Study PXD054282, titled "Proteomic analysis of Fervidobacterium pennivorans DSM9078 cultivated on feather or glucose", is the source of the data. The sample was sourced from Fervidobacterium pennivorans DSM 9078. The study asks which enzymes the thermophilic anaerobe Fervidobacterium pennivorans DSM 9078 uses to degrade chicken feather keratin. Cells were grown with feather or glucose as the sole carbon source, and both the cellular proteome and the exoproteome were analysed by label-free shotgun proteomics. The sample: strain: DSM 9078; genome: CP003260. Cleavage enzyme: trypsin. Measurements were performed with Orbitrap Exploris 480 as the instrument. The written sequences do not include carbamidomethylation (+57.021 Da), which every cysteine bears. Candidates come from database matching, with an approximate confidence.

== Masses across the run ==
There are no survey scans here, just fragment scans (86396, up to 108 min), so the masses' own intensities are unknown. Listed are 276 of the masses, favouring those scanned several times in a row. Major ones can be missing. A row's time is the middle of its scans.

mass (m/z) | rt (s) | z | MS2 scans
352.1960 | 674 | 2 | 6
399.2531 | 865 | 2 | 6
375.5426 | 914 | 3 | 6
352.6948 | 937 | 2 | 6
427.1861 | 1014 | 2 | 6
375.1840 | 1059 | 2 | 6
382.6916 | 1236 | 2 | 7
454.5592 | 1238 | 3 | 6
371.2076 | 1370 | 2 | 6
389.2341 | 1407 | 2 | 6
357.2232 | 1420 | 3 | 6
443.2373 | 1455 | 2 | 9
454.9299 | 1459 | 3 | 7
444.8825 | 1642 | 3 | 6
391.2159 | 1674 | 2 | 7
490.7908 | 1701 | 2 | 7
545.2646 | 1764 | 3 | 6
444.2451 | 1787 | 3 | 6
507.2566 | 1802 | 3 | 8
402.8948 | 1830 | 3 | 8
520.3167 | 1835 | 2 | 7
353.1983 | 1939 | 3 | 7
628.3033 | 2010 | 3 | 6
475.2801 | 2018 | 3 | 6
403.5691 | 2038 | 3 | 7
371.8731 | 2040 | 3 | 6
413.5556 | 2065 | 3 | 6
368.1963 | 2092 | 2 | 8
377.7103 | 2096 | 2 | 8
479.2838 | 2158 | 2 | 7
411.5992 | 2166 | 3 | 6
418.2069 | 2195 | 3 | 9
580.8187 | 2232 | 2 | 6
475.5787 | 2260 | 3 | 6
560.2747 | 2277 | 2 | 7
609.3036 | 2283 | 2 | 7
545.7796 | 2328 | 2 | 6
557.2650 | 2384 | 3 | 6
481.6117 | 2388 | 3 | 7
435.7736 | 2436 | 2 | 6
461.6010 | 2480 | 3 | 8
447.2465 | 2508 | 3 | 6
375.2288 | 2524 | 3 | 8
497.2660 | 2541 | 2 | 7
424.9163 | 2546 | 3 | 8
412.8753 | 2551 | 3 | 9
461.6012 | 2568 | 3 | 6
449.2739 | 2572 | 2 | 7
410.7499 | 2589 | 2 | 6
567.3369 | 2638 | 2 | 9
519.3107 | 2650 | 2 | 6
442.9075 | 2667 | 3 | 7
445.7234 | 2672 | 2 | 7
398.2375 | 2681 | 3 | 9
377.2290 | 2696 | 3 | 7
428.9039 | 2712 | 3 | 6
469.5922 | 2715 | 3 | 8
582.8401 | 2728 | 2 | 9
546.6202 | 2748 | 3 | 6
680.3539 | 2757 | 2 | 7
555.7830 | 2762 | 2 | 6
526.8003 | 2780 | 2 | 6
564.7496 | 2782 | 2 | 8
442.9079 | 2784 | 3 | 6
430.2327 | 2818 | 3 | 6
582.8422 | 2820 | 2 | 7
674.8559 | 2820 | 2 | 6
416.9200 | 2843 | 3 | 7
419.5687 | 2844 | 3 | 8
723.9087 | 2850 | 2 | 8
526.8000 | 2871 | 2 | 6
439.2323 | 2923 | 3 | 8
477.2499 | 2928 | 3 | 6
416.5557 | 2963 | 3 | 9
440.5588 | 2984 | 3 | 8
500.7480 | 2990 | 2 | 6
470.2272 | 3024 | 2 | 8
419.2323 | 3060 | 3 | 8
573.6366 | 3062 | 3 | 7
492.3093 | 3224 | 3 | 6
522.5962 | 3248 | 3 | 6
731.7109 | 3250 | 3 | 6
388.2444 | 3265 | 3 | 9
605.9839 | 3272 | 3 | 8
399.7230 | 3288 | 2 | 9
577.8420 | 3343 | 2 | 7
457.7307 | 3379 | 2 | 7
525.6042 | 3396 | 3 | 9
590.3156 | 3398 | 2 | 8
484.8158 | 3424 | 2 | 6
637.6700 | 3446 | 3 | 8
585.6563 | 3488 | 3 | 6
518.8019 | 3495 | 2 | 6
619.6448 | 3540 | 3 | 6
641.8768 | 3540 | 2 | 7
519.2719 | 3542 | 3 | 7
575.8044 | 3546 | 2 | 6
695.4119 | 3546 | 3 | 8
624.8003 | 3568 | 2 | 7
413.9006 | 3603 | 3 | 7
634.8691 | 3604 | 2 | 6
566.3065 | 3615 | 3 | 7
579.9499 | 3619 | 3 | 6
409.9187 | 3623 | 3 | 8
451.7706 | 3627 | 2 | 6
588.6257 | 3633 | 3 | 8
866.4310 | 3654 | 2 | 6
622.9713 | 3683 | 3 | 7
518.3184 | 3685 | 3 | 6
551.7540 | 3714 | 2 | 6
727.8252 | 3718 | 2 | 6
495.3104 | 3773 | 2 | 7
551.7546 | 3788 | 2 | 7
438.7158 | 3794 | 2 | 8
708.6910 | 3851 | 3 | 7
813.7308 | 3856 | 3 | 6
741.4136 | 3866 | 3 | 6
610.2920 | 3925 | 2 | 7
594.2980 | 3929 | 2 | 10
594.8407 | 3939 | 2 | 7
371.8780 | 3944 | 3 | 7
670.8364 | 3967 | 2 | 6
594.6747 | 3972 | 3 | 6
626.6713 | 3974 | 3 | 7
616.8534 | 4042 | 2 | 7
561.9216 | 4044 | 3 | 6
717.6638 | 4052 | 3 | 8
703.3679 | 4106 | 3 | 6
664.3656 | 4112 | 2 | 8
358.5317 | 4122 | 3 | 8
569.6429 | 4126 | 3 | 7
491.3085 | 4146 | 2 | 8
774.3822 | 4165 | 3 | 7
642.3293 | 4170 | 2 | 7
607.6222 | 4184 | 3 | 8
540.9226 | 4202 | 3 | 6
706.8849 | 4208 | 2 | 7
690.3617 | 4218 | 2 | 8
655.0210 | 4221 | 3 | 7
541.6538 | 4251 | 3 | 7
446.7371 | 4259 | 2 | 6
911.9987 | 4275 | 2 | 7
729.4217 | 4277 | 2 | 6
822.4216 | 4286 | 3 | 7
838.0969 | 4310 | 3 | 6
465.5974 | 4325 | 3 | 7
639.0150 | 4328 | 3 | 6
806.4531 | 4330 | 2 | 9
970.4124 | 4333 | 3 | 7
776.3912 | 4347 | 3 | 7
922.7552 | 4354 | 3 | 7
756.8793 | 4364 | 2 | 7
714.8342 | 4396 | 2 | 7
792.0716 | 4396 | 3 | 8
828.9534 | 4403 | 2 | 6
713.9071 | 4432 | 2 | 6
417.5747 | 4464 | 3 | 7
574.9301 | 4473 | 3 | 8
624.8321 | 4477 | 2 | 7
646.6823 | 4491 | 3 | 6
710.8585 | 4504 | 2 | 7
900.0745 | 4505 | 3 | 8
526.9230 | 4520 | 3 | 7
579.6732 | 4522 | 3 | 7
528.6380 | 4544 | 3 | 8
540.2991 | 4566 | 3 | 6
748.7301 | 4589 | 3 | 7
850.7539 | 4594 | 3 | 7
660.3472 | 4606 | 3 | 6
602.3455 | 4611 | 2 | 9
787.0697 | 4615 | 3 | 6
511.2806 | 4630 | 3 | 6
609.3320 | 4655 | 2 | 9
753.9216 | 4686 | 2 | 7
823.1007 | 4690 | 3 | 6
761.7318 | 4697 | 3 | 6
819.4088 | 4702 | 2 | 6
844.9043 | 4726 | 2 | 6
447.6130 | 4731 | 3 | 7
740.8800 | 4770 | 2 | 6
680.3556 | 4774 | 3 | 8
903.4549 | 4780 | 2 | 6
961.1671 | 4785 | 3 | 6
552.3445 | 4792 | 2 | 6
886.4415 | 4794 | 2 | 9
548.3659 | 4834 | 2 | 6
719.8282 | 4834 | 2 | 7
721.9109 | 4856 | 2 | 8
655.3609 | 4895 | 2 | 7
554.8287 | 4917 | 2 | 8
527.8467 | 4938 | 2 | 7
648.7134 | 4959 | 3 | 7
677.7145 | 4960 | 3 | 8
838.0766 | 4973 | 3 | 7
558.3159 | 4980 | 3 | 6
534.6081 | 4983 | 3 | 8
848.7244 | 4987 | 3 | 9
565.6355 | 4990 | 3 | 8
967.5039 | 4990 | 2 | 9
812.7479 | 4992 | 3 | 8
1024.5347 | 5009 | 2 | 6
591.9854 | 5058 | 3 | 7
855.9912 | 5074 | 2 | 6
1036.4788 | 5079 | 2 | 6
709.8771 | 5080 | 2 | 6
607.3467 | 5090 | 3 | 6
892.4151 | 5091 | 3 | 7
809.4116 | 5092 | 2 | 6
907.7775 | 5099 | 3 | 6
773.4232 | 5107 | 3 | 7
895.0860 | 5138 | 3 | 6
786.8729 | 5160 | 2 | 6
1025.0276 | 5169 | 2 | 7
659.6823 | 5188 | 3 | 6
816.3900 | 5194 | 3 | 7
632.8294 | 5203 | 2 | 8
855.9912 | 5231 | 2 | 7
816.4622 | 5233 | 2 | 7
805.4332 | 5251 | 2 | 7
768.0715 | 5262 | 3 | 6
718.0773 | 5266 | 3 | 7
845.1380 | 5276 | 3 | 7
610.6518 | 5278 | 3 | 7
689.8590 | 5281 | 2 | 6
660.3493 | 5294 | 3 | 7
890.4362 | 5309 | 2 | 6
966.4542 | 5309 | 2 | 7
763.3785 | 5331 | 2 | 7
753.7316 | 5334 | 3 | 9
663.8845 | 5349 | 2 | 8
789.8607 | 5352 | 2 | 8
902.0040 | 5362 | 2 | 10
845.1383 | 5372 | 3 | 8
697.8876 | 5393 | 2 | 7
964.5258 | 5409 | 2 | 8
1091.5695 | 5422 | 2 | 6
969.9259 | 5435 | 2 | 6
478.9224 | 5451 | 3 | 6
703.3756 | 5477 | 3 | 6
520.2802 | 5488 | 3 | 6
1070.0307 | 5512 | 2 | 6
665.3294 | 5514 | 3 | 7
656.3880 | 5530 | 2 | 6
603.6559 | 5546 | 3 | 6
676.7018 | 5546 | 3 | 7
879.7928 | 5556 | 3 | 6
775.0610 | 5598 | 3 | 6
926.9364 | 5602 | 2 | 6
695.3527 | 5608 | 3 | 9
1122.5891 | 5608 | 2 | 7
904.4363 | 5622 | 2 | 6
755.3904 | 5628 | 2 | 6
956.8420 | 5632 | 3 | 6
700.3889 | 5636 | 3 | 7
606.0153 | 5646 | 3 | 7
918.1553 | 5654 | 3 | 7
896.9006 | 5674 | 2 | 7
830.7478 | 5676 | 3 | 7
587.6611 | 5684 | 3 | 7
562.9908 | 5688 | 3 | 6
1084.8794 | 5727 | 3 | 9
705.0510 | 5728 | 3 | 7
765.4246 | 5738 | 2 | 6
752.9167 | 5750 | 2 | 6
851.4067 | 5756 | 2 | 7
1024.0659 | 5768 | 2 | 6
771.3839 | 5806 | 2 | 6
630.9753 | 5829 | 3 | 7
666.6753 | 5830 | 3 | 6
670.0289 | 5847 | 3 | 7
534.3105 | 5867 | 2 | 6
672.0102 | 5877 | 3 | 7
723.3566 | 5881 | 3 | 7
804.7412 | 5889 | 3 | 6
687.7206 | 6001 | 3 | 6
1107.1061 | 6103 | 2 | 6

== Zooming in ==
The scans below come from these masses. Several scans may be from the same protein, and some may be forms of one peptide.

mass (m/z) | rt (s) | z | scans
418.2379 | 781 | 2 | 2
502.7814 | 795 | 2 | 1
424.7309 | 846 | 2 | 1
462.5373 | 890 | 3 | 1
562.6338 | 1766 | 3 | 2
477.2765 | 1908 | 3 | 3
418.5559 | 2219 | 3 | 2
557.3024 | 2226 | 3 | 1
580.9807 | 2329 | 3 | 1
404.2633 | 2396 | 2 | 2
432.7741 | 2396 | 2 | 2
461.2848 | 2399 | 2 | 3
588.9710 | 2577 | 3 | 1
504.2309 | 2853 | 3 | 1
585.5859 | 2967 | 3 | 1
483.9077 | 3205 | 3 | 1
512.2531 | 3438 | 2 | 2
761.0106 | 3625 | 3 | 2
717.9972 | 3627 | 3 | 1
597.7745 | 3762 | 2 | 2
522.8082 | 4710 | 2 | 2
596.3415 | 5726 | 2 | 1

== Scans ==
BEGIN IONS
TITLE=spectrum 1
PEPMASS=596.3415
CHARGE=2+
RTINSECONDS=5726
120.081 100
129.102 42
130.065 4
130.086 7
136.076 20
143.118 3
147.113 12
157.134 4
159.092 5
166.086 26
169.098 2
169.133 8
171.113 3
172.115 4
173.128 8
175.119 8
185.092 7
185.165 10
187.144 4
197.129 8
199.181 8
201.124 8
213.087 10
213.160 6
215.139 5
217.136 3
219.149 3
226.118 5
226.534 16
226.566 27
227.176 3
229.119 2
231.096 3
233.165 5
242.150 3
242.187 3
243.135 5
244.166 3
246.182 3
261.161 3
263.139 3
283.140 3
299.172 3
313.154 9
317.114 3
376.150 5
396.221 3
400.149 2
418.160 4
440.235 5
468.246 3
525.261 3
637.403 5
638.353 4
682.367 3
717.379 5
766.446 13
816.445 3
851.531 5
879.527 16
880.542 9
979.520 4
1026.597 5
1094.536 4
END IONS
Assignments:
ion	m/z
immonium F	120.081
y(1)	166.086
b(8)	879.527
b(7)	766.446
y(2)	313.154
b(9)	1026.597
a(8)	851.531
b(6)	637.403
int LGPQ	396.221
int GPQ	283.140
b(2)	242.187
int PQLE	468.246
Peptide: KLGPQLELFF (0.99)

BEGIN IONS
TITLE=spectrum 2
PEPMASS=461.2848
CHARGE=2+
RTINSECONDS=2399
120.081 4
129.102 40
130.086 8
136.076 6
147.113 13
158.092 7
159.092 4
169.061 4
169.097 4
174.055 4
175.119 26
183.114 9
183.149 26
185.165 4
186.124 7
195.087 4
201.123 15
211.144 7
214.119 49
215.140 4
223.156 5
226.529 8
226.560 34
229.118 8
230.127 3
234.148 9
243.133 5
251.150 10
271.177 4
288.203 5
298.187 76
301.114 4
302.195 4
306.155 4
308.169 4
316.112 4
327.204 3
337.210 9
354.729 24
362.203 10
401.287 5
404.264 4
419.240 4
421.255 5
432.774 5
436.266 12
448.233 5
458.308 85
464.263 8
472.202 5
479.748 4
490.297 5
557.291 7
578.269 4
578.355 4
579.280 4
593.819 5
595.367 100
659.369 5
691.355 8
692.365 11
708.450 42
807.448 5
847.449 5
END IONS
Assignments:
ion	m/z
y(5)	595.367
y(4)	458.308
y(5)^2	298.187
b(3)	214.119
y(6)	708.450
y(1)	175.119
y(6)^2	354.729
a(5)	436.266
int LH	251.150
b(5)	464.263
a(3)	186.124
y(1)-NH3	158.092
int LHGL	421.255
y(3)	401.287
y(8)^2	432.774
y(2)	288.203
int LH-CO	223.156
int HG	195.087
y(7)^2	404.264
y(2)-NH3	271.177
int LHG	308.169
b(4)	327.204
Peptide: GGVLHGLLR (0.99)

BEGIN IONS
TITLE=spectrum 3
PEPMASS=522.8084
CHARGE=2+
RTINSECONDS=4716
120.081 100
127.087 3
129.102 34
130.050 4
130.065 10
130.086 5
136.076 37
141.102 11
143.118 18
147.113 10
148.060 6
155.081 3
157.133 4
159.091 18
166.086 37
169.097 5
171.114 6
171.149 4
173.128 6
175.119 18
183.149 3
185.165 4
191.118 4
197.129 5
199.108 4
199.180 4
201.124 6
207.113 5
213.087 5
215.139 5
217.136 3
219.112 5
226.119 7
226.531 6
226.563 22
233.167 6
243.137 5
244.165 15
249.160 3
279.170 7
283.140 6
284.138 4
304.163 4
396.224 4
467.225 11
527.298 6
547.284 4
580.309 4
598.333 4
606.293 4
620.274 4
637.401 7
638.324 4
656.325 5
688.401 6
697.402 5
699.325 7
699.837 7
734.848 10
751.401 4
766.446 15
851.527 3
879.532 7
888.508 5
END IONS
Assignments:
ion	m/z
immonium F	120.081
y(1)	166.086
b(7)	766.446
b(6)	637.401
y(2)	279.170
b(8)	879.532
int GPQ	283.140
int LGPQ	396.224
Peptide: KLGPQLELF (0.35)

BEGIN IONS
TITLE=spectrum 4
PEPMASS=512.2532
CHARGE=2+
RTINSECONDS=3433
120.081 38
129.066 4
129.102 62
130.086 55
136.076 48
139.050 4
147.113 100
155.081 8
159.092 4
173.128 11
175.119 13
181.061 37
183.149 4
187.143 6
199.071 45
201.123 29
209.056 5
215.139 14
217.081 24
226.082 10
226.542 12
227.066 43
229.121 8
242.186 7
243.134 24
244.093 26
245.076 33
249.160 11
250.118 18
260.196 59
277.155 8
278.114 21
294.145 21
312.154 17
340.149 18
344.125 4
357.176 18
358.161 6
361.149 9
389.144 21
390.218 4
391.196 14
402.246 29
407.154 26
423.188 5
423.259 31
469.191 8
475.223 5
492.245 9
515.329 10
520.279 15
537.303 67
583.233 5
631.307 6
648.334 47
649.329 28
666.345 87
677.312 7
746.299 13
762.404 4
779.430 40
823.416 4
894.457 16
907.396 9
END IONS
Assignments:
ion	m/z
y(1)	147.113
y(5)	666.345
y(4)	537.303
y(1)-H2O	129.102
y(2)	260.196
y(1)-NH3	130.086
immonium Y	136.076
y(5)-H2O	648.334
b(2)-H2O	227.066
y(6)	779.430
b(2)	245.076
y(3)	423.259
int EN	244.093
int ENY	407.154
a(2)	217.081
int LE	243.134
int NY	278.114
int ENY-H2O	389.144
int NY-CO	250.118
b(3)-H2O	340.149
int LEN	357.176
y(7)	894.457
y(4)-NH3	520.279
int LE-CO	215.139
int NYL	391.196
b(6)-H2O	746.299
int YL-CO	249.160
int EN-H2O	226.082
int YL	277.155
b(4)-H2O	469.191
y(2)-H2O	242.186
b(3)	358.161
b(5)-H2O	583.233
y(6)^2	390.218
y(6)-NH3	762.404
Peptide: EDLENYLK (0.99)

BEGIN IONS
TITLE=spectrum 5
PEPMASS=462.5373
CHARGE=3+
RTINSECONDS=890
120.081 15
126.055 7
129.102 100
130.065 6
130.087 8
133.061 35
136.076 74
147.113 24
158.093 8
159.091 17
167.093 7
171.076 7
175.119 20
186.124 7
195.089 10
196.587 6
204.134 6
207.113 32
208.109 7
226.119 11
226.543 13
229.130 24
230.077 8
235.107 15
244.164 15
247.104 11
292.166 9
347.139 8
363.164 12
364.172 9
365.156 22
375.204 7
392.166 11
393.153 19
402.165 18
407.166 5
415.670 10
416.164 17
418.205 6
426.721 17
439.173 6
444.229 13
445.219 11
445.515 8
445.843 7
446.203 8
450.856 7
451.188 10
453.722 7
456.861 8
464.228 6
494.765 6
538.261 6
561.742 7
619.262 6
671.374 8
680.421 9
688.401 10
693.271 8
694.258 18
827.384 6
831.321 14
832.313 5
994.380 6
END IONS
Assignments:
ion	m/z
immonium Y	136.076
y(1)	133.061
b(4)-NH3	393.153
b(6)-NH3	694.258
b(7)-NH3^2	416.164
immonium W	159.091
b(7)-NH3	831.321
b(4)-H2O	392.166
y(2)	247.104
b(7)-H2O^2	415.670
b(6)-H2O^2	347.139
y(2)-NH3	230.077
b(6)-H2O	693.271
prec-NH3^3	456.861
b(9)-NH3^2	561.742
y(3)	375.204
int HWD	439.173
b(8)-NH3	994.380
b(4)-H2O^2	196.587
y(4)	538.261
Peptide: QSGHWDHYKNN (0.90)

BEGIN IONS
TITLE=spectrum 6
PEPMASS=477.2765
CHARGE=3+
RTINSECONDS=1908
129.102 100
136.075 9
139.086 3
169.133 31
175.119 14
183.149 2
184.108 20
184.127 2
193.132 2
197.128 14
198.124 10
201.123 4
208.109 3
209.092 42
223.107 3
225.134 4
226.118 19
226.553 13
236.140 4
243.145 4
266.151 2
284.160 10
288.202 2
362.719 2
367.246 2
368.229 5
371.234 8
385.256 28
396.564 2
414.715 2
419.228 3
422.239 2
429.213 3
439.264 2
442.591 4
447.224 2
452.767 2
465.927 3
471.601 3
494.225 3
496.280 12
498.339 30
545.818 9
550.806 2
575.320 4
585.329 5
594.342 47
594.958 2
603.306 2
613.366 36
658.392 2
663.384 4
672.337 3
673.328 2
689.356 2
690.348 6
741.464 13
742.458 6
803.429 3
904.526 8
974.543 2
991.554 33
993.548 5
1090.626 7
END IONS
Assignments:
ion	m/z
y(10)^2	594.342
y(5)	613.366
y(8)	991.554
int PV-CO	169.133
y(4)	498.339
y(3)	385.256
b(2)-NH3	226.118
int PV	197.128
y(1)	175.119
y(6)	741.464
y(8)^2	496.280
int PVS	284.160
y(9)^2	545.818
immonium Y	136.075
y(7)	904.526
y(6)^2	371.234
y(9)	1090.626
int PVSYKD	690.348
y(3)-NH3	368.229
b(2)	243.145
b(2)-H2O	225.134
int PVSYK	575.320
b(6)-NH3	672.337
prec-NH3^3	471.601
int SYKD	494.225
b(4)-NH3	422.239
y(3)^2	193.132
y(2)	288.202
b(4)	439.264
int PVS-H2O	266.151
y(6)-NH3^2	362.719
y(7)^2	452.767
b(6)	689.356
y(11)^2	658.392
int PVSY	447.224
y(3)-H2O	367.246
y(10)^3	396.564
Peptide: NKPVSYKDLPIR (0.99)

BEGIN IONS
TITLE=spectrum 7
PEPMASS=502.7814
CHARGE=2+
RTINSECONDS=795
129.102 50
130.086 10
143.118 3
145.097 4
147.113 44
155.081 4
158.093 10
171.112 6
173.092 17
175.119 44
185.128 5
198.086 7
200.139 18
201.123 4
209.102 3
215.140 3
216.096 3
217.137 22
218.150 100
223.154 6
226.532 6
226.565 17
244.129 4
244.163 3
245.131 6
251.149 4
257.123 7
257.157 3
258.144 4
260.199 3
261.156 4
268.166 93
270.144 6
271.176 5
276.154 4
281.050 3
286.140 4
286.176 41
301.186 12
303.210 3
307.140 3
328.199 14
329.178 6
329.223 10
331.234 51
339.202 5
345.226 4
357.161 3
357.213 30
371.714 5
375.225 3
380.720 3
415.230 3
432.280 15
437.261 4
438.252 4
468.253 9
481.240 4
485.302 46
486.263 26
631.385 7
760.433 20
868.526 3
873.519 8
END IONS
Assignments:
ion	m/z
y(1)	175.119
a(2)	217.137
y(6)	760.433
y(1)-NH3	158.093
y(7)	873.519
y(5)	631.385
b(2)	245.131
y(6)-H2O^2	371.714
y(7)^2	437.261
y(6)^2	380.720
y(2)	303.210
Peptide: MLEEAKKR (0.60)

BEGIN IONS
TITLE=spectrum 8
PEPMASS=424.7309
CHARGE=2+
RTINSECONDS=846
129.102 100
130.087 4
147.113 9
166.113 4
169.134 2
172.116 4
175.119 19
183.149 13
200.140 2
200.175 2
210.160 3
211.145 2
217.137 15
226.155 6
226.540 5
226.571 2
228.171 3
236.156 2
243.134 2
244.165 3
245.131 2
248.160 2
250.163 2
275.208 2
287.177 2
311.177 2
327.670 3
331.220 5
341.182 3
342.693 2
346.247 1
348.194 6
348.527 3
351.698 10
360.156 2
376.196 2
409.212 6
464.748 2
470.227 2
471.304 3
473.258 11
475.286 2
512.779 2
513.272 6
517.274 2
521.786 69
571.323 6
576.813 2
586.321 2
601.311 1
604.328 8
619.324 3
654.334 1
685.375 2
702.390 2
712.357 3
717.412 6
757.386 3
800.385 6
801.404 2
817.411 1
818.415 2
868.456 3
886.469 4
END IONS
Assignments:
ion	m/z
y(1)-H2O	129.102
a(2)	217.137
y(1)	147.113
y(5)	604.328
y(6)	717.412
y(1)-NH3	130.087
b(2)	245.131
y(5)-H2O	586.321
y(4)	475.286
y(2)	275.208
y(3)	346.247
Peptide: MLEEAKK (0.90)

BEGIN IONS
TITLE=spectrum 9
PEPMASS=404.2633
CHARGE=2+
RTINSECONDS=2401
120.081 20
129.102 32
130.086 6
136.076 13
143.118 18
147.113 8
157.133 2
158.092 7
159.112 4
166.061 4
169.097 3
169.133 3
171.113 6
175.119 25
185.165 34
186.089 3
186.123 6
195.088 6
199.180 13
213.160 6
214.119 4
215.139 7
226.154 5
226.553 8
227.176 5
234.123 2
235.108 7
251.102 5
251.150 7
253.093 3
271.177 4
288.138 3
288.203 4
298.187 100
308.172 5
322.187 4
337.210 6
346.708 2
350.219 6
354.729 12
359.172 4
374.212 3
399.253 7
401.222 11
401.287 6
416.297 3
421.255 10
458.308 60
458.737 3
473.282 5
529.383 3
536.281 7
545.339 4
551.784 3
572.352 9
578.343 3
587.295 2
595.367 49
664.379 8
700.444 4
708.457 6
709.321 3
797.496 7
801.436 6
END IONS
Relative to scan 2, the neutral mass is about 114.04 Da lighter. The peaks in common include scan 2's y(1), y(2), y(3), y(4), y(5), y(5)^2, y(6) and y(6)^2. Moved by the same mass: that scan's b(4) to 213.160 (b(2) here), b(5) to 350.219 (b(3) here).
Assignments:
ion	m/z
y(5)^2	298.187
y(4)	458.308
y(5)	595.367
a(2)	185.165
y(1)	175.119
int GL-CO	143.118
int LL-CO	199.180
y(6)^2	354.729
int LHGL	421.255
y(1)-NH3	158.092
int LH	251.150
b(3)	350.219
y(6)	708.457
int GL	171.113
y(3)	401.287
b(2)	213.160
int HG	195.088
int LL	227.176
int LHG	308.172
y(2)	288.203
y(2)-NH3	271.177
y(5)-NH3	578.343
Peptide: VLHGLLR (0.99)

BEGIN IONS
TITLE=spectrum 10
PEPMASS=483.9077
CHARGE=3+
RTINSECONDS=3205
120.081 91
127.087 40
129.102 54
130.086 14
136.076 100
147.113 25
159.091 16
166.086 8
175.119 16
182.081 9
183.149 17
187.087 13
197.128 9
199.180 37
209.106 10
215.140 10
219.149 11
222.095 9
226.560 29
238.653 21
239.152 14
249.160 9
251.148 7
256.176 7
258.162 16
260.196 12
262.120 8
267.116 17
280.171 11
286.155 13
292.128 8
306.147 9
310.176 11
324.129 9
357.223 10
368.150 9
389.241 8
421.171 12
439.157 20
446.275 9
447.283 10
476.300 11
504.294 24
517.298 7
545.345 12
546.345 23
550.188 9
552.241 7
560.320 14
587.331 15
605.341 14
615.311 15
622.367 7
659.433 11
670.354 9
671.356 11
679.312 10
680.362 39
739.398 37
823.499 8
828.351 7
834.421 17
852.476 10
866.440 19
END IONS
Assignments:
ion	m/z
b(2)-NH3^2	120.081
b(4)	504.294
b(5)-H2O	587.331
b(2)-NH3	239.152
b(5)	605.341
a(4)	476.300
b(3)	357.223
y(1)	166.086
b(2)	256.176
y(7)-NH3	828.351
Peptide: VRTFTQDDAHIF (0.75)

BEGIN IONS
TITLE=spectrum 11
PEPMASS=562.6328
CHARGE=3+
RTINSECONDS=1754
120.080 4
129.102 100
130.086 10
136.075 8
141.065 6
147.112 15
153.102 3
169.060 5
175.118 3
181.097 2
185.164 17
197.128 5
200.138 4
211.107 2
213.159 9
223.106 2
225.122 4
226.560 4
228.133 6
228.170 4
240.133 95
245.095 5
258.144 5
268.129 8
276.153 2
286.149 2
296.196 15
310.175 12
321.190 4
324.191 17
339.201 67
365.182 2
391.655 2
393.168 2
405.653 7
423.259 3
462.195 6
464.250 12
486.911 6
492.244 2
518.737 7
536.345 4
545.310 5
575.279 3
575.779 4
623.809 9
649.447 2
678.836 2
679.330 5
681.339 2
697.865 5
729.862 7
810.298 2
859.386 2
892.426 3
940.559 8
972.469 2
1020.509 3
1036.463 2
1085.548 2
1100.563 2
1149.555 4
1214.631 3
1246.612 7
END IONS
Assignments:
ion	m/z
y(1)-H2O	129.102
y(1)	147.112
y(2)	310.175
y(1)-NH3	130.086
b(11)-NH3^2	623.809
y(8)	940.559
immonium Y	136.075
y(12)^2	729.862
b(11)-NH3	1246.612
y(12)^3	486.911
y(12)-CH4SO^2	697.865
b(2)	228.170
b(10)^2	575.779
y(4)	536.345
y(3)	423.259
y(10)	1214.631
y(11)^2	681.339
Peptide: VKPM(ox)NCPGHILIYK (0.99)

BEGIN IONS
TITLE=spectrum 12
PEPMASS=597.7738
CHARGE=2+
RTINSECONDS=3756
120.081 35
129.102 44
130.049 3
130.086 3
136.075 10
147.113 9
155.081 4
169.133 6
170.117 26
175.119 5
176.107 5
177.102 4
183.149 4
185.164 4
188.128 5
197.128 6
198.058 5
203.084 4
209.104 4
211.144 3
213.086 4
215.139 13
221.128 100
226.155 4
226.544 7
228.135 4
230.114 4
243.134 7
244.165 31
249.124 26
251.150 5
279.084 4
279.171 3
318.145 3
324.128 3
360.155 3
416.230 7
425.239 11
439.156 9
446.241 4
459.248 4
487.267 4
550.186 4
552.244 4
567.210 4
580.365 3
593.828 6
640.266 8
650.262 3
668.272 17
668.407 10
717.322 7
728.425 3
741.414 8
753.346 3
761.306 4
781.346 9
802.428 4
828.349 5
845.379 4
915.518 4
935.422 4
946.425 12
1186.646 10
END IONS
Assignments:
ion	m/z
a(2)	221.128
immonium F	120.081
b(2)	249.124
y(8)	946.425
int DDAH	439.156
y(3)	416.230
y(6)	717.322
y(7)-NH3	828.349
y(4)	487.267
b(7)-H2O	761.306
y(7)	845.379
y(2)	279.171
int DAH	324.128
Peptide: TFTQDDAHIF (0.99)

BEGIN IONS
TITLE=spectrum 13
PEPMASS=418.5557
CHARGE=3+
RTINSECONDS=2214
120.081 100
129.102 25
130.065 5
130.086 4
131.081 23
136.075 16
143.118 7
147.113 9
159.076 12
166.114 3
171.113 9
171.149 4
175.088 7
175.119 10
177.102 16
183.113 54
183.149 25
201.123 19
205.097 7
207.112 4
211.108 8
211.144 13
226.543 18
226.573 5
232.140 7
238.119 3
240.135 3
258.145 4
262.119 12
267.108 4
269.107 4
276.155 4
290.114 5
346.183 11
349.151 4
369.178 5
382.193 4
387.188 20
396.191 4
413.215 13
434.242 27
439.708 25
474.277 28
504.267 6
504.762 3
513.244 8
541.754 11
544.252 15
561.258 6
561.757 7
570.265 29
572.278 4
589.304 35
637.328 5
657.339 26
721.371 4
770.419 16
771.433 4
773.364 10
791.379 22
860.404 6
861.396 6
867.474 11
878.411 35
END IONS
Assignments:
ion	m/z
y(7)^2	434.242
y(5)	657.339
y(1)-H2O	129.102
b(4)	387.188
a(2)	201.123
y(6)	770.419
y(4)	544.252
y(3)	413.215
y(7)	867.474
y(1)	147.113
b(2)-H2O	211.108
y(9)-H2O^2	504.267
b(4)-H2O	369.178
y(1)-NH3	130.086
int IMH	382.193
int PLIMHE	721.371
y(2)	276.155
y(3)-NH3	396.191
y(3)^2	207.112
a(3)	258.145
y(9)-NH3^2	504.762
Peptide: EVGTPLIMHEK (0.99)

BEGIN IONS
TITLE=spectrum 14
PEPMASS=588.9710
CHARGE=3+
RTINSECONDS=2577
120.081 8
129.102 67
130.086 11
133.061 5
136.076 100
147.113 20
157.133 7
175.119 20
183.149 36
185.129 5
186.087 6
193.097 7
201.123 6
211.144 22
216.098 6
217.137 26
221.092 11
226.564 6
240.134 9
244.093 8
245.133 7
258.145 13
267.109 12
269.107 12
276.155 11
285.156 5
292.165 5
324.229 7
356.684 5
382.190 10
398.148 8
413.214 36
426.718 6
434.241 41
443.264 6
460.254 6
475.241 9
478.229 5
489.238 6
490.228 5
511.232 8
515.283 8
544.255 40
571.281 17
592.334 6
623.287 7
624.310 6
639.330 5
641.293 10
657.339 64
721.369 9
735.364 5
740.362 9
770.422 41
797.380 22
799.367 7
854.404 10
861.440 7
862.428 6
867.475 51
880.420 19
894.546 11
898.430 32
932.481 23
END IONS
Against scan 13, the neutral mass is about 511.25 Da heavier. The peaks in common include scan 13's y(1), y(2), y(3), y(4), y(5), y(6), y(7) and y(7)^2. Shifted by that mass: that scan's b(4) to 898.430 (b(8) here).
Assignments:
ion	m/z
immonium Y	136.076
y(1)-H2O	129.102
y(5)	657.339
y(7)	867.475
y(6)	770.422
y(7)^2	434.241
y(4)	544.255
int PL-CO	183.149
y(3)	413.214
b(8)	898.430
int IM-CO	217.137
int PL	211.144
b(7)	797.380
y(1)	147.113
b(8)-H2O	880.420
y(2)-H2O	258.145
int HE	267.109
int MH	269.107
y(2)	276.155
y(1)-NH3	130.086
b(2)	221.092
int IMH	382.190
b(5)	641.293
b(6)	740.362
int PLIMHE	721.369
int MHE	398.148
int IMHE	511.232
a(2)	193.097
b(5)-H2O	623.287
int PLI	324.229
int IM	245.133
b(9)-H2O^2	489.238
int YK	292.165
int GYKE	478.229
y(5)-H2O	639.330
Peptide: YGYKEVGTPLIMHEK (0.99)

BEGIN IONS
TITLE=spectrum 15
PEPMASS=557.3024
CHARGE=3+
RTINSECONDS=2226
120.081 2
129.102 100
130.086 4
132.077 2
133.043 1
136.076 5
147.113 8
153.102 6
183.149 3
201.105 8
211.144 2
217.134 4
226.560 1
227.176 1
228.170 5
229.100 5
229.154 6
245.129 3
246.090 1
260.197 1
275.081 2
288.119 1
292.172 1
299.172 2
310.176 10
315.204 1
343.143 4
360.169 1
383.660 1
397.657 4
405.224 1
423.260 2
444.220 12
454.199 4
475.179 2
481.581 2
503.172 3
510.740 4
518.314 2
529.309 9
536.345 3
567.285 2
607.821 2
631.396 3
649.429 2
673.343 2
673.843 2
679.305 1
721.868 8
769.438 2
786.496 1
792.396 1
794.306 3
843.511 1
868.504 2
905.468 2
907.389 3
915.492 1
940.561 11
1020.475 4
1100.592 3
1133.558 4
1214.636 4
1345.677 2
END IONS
Relative to scan 11, the neutral mass is about 15.99 Da lighter. Recurring here: that scan's b(2), y(1), y(2), y(3), y(4), y(8) and y(10). Moved by the same mass, divided by the ion's charge: scan 11's y(11)^2 to 673.343, y(12)^2 to 721.868, y(12)^3 to 481.581.
Assignments:
ion	m/z
y(1)-H2O	129.102
y(8)	940.561
y(2)	310.176
y(1)	147.113
y(12)^2	721.868
immonium Y	136.076
b(2)	228.170
y(10)	1214.636
int PMN	343.143
y(1)-NH3	130.086
y(4)	536.345
int PMNC	503.172
int PGHILI	631.396
y(9)	1100.592
y(3)	423.260
y(12)^3	481.581
y(11)^2 13C	673.843
y(5)	649.429
y(11)^2	673.343
b(2)-NH3	211.144
y(10)^2	607.821
y(11)	1345.677
y(7)	843.511
int PGHI	405.224
immonium C(cam)	133.043
Peptide: VKPMNCPGHILIYK (0.99)

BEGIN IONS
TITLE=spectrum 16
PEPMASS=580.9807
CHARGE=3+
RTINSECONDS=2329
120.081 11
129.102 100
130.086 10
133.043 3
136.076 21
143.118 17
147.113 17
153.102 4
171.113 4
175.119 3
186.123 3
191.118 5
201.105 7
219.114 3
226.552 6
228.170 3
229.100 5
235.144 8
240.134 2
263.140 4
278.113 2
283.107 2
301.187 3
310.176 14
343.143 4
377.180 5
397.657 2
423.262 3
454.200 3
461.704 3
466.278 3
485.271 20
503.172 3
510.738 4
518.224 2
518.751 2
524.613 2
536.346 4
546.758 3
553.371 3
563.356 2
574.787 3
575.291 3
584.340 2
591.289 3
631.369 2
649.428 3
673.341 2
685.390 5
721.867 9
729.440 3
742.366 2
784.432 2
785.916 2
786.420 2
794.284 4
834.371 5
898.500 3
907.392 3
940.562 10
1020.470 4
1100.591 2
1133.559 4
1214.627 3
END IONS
Compared with scan 15, the neutral mass is about 71.03 Da heavier. The peaks in common include scan 15's y(3), y(4), y(5), y(8), y(9), y(10), y(11)^2 and y(12)^2.
Assignments:
ion	m/z
y(1)-H2O	129.102
immonium Y	136.076
a(2)	143.118
y(1)	147.113
y(2)	310.176
y(8)	940.562
y(1)-NH3	130.086
y(12)^2	721.867
b(2)-H2O	153.102
b(2)	171.113
y(4)	536.346
int PMN	343.143
y(10)	1214.627
y(3)	423.262
int PMNC	503.172
b(10)^2	546.758
immonium C(cam)	133.043
y(5)	649.428
y(13)^2 13C	786.420
y(11)^2	673.341
y(13)^2	785.916
y(9)	1100.591
Peptide: AVKPMNCPGHILIYK (0.99)

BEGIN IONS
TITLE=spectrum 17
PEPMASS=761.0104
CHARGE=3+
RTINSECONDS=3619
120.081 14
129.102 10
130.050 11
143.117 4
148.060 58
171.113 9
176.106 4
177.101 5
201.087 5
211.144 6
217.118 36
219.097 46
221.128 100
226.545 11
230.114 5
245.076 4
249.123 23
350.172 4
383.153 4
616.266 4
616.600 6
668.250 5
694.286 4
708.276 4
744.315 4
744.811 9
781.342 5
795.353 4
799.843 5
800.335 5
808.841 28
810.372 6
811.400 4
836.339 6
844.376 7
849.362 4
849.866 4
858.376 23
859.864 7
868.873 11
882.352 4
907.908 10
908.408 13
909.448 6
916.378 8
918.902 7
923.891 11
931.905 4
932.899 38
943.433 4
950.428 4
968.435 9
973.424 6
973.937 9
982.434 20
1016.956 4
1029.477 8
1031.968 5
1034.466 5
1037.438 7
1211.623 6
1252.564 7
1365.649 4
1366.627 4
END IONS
Assignments:
ion	m/z
a(2)	221.128
y(1)	148.060
y(2)	219.097
b(15)^2	932.899
b(2)	249.123
b(16)^2	982.434
immonium F	120.081
b(15)-H2O^2	923.891
b(14)^2	868.873
y(1)-H2O	130.050
int VA	171.113
b(8)	916.378
b(14)-H2O^2	859.864
y(10)	1252.564
b(16)-H2O^2	973.424
y(2)-H2O	201.087
int TQ	230.114
b(17)^2	1031.968
y(11)	1365.649
int ED	245.076
y(17)^2	1016.956
int VA-CO	143.117
b(3)	350.172
Peptide: TFTQDDAHIFCREDQVVAE (0.99)

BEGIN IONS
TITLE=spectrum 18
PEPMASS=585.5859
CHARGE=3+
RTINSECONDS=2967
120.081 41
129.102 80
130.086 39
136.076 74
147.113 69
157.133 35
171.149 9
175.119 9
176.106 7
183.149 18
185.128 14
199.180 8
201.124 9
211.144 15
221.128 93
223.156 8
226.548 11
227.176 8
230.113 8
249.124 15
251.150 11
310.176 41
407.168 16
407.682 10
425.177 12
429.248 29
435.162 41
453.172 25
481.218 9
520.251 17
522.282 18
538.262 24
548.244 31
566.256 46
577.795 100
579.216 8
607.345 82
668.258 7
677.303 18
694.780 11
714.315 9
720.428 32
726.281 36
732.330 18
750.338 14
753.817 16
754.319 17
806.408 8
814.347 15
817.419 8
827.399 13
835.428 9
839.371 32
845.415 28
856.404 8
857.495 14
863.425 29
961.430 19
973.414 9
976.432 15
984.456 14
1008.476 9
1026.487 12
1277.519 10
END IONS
Compared with scan 17, this peptide measures about 526.27 Da lighter. Shared peaks include scan 17's b(2). Moved by the same mass, divided by the ion's charge: scan 17's y(10) to 726.281 (y(5) here), y(11) to 839.371 (y(6) here), y(17)^2 to 753.817 (y(12)^2 here).
Assignments:
ion	m/z
a(2)	221.128
immonium F	120.081
y(5)	726.281
y(6)	839.371
y(12)^2 13C	754.319
y(12)^2	753.817
b(2)	249.124
y(7)	976.432
y(11)-NH3^2	694.780
y(10)	1277.519
y(4)	579.216
Peptide: TFTQDDAHIFCRED (0.90)

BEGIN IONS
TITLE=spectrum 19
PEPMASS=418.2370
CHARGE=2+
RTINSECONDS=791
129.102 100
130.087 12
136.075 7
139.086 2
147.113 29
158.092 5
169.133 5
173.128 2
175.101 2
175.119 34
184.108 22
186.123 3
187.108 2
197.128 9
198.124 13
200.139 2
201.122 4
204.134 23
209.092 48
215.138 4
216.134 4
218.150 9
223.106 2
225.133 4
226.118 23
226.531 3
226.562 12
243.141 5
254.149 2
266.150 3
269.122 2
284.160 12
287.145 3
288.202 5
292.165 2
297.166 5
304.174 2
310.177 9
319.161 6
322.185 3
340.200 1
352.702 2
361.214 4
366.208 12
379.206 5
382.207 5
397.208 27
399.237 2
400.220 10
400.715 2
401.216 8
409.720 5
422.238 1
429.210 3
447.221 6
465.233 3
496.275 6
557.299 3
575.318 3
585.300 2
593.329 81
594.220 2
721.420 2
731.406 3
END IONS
Against scan 6, the neutral mass is about 594.35 Da lighter. Shared peaks include scan 6's b(2). Moved by the same mass, divided by the ion's charge: scan 6's y(6) to 147.113 (y(1) here), y(7) to 310.177 (y(2) here), y(8) to 397.208 (y(3) here), y(9) to 496.275 (y(4) here), y(10)^2 to 297.166 (y(5)^2 here).
Assignments:
ion	m/z
y(1)-H2O	129.102
y(5)	593.329
y(1)	147.113
y(3)	397.208
b(2)-NH3	226.118
int PVS	284.160
y(1)-NH3	130.087
y(2)	310.177
immonium Y	136.075
y(4)	496.275
int PVSY	447.221
prec-NH3^2	409.720
b(2)	243.141
y(5)^2	297.166
b(2)-H2O	225.133
y(6)^2	361.214
b(3)-H2O	322.185
y(5)-H2O	575.318
int PVS-H2O	266.150
y(6)	721.420
y(2)-H2O	292.165
y(6)-NH3^2	352.702
b(3)	340.200
b(4)-NH3	422.238
Peptide: NKPVSYK (0.99)

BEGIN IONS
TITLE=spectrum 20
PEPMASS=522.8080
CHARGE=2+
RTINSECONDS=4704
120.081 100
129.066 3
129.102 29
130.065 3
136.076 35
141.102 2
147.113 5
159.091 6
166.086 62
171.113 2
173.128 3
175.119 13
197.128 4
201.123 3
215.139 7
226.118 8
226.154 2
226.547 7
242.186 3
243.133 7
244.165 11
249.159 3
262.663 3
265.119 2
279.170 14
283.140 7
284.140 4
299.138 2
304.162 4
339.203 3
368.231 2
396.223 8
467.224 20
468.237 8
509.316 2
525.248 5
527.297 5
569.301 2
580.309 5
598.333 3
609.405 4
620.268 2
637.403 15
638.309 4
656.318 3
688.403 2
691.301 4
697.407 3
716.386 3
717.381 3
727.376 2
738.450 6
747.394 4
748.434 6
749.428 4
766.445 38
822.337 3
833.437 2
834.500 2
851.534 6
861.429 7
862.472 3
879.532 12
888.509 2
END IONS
Against scan 1, the neutral mass is about 147.07 Da lighter. Shared peaks include scan 1's b(2), b(6), b(7), b(8) and y(1).
Assignments:
ion	m/z
immonium F	120.081
y(1)	166.086
b(7)	766.445
b(6)	637.403
y(2)	279.170
b(8)	879.532
int PQ	226.118
int LGPQ	396.223
int LE	243.133
int GPQ	283.140
int LE-CO	215.139
a(7)	738.450
a(8)	851.534
b(7)-H2O	748.434
a(6)	609.405
int PQL	339.203
b(5)^2	262.663
b(2)	242.186
int LG	171.113
Peptide: KLGPQLELF (0.98)

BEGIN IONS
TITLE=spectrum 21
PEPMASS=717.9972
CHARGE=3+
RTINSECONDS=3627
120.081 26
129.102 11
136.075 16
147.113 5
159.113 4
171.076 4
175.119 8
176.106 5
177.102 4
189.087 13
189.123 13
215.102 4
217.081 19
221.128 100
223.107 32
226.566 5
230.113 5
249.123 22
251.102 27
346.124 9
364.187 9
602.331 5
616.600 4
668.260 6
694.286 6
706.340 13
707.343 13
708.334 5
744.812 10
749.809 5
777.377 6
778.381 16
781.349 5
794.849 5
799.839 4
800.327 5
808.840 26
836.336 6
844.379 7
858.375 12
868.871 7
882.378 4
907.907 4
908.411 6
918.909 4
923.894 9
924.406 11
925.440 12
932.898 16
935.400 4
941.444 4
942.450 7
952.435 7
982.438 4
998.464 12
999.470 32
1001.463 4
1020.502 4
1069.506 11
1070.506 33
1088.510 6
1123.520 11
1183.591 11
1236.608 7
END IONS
Compared with scan 17, this peptide measures about 129.04 Da lighter. Shared peaks include scan 17's b(2), b(14)^2, b(15)^2 and b(16)^2. Shifted by that mass, divided by the ion's charge: scan 17's y(10) to 1123.520 (y(9) here), y(11) to 1236.608 (y(10) here), y(17)^2 to 952.435 (y(16)^2 here).
Assignments:
ion	m/z
a(2)	221.128
immonium F	120.081
b(2)	249.123
b(15)^2	932.898
y(2)	189.123
y(9)	1123.520
b(15)-H2O^2	923.894
y(10)	1236.608
b(14)^2	868.871
y(16)^2	952.435
b(16)^2	982.438
Peptide: TFTQDDAHIFCREDQVVA (0.90)

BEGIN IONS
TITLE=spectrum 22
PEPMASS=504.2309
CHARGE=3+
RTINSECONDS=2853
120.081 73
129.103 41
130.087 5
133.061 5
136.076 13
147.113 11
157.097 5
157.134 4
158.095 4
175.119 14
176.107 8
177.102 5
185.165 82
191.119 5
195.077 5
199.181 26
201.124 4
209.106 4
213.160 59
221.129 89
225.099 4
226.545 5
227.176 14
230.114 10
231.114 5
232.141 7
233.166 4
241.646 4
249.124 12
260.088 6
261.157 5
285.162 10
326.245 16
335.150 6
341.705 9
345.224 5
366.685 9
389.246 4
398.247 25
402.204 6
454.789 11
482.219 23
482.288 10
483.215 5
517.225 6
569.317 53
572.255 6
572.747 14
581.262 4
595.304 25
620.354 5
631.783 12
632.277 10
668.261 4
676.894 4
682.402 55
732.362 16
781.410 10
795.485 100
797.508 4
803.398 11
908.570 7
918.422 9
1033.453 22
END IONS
Compared with scan 18, the neutral mass is about 244.07 Da lighter. The peaks in common include that scan's b(2). Moved by the same mass: that scan's y(4) to 335.150 (y(2) here), y(5) to 482.219 (y(3) here), y(6) to 595.304 (y(4) here), y(7) to 732.362 (y(5) here), y(10) to 1033.453 (y(8) here).
Assignments:
ion	m/z
a(2)	221.129
immonium F	120.081
y(4)	595.304
y(3)	482.219
y(8)	1033.453
y(5)	732.362
y(9)-NH3^2	572.747
y(1)	175.119
y(10)^2	631.783
b(2)	249.124
y(6)	803.398
y(5)^2	366.685
y(7)	918.422
y(9)-H2O^2	572.255
y(2)	335.150
y(8)^2	517.225
y(6)^2	402.204
b(2)-H2O	231.114
y(1)-NH3	158.095
y(9)^2	581.262
Peptide: TFTQDDAHIFCR (0.99)

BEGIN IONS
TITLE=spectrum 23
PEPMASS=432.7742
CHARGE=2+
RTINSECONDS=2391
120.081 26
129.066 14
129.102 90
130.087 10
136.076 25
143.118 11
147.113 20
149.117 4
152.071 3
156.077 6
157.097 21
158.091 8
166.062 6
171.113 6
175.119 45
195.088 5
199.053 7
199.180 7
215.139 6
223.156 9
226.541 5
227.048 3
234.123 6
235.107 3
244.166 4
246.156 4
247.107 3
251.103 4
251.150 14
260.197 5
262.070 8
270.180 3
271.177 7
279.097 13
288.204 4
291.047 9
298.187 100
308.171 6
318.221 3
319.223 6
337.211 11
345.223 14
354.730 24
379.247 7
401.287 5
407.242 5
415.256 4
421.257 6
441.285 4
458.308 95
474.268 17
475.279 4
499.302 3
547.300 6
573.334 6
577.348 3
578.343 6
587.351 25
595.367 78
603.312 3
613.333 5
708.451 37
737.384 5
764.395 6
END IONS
Compared with scan 2, the neutral mass is about 57.02 Da lighter. The peaks in common include scan 2's y(1), y(2), y(3), y(4), y(5), y(5)^2, y(6) and y(6)^2. Shifted by that mass: that scan's b(3) to 157.097 (b(2) here), b(4) to 270.180 (b(3) here), b(5) to 407.242 (b(4) here).
Assignments:
ion	m/z
y(5)^2	298.187
y(4)	458.308
a(2)	129.102
y(5)	595.367
y(1)	175.119
y(6)	708.451
y(6)^2	354.730
b(2)	157.097
int LH	251.150
int GL-CO	143.118
int LH-CO	223.156
y(1)-NH3	158.091
y(2)-NH3	271.177
a(4)	379.247
int GL	171.113
y(5)-NH3	578.343
int LHG	308.171
int LHGL	421.257
y(3)	401.287
int HG	195.088
b(4)	407.242
y(2)	288.204
y(4)-NH3	441.285
b(6)	577.348
b(3)	270.180
Peptide: GVLHGLLR (0.99)

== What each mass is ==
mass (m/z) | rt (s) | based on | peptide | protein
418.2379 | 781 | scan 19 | NKPVSYK | thrS
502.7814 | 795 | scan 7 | MLEEAKKR (uncertain) | thrS, if the peptide is right
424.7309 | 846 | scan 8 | MLEEAKK | thrS
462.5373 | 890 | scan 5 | QSGHWDHYKNN | thrS
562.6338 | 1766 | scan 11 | VKPM(ox)NCPGHILIYK | thrS
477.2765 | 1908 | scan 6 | NKPVSYKDLPIR | thrS
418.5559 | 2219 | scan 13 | EVGTPLIMHEK | thrS
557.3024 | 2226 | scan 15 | VKPMNCPGHILIYK | thrS
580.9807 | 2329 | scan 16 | AVKPMNCPGHILIYK | thrS
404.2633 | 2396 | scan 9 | VLHGLLR | thrS
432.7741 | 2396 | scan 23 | GVLHGLLR | thrS
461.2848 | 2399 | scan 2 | GGVLHGLLR | thrS
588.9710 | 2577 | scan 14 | YGYKEVGTPLIMHEK | thrS
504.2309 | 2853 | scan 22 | TFTQDDAHIFCR | thrS
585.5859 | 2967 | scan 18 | TFTQDDAHIFCRED | thrS
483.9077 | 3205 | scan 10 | VRTFTQDDAHIF (uncertain) | thrS, if the peptide is right
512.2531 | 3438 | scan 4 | EDLENYLK | thrS
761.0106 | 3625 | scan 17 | TFTQDDAHIFCREDQVVAE | thrS
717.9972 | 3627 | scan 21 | TFTQDDAHIFCREDQVVA | thrS
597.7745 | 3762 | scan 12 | TFTQDDAHIF | thrS
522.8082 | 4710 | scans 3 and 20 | KLGPQLELF | thrS
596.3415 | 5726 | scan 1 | KLGPQLELFF | thrS

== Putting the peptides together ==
- Scans 1, 2, 4, 5, 6, 8, 9, 11, 12, 13, 14, 15, 16, 17, 18, 19, 20, 21, 22 and 23: 19 peptides of Threonine--tRNA ligase (thrS, H9UC13). These scans cover residues 229-243, 248-257, 291-305, 309-319, 331-357, 370-378 and 381-399 of its 643 residues. Scans 3, 7 and 10 may belong here too.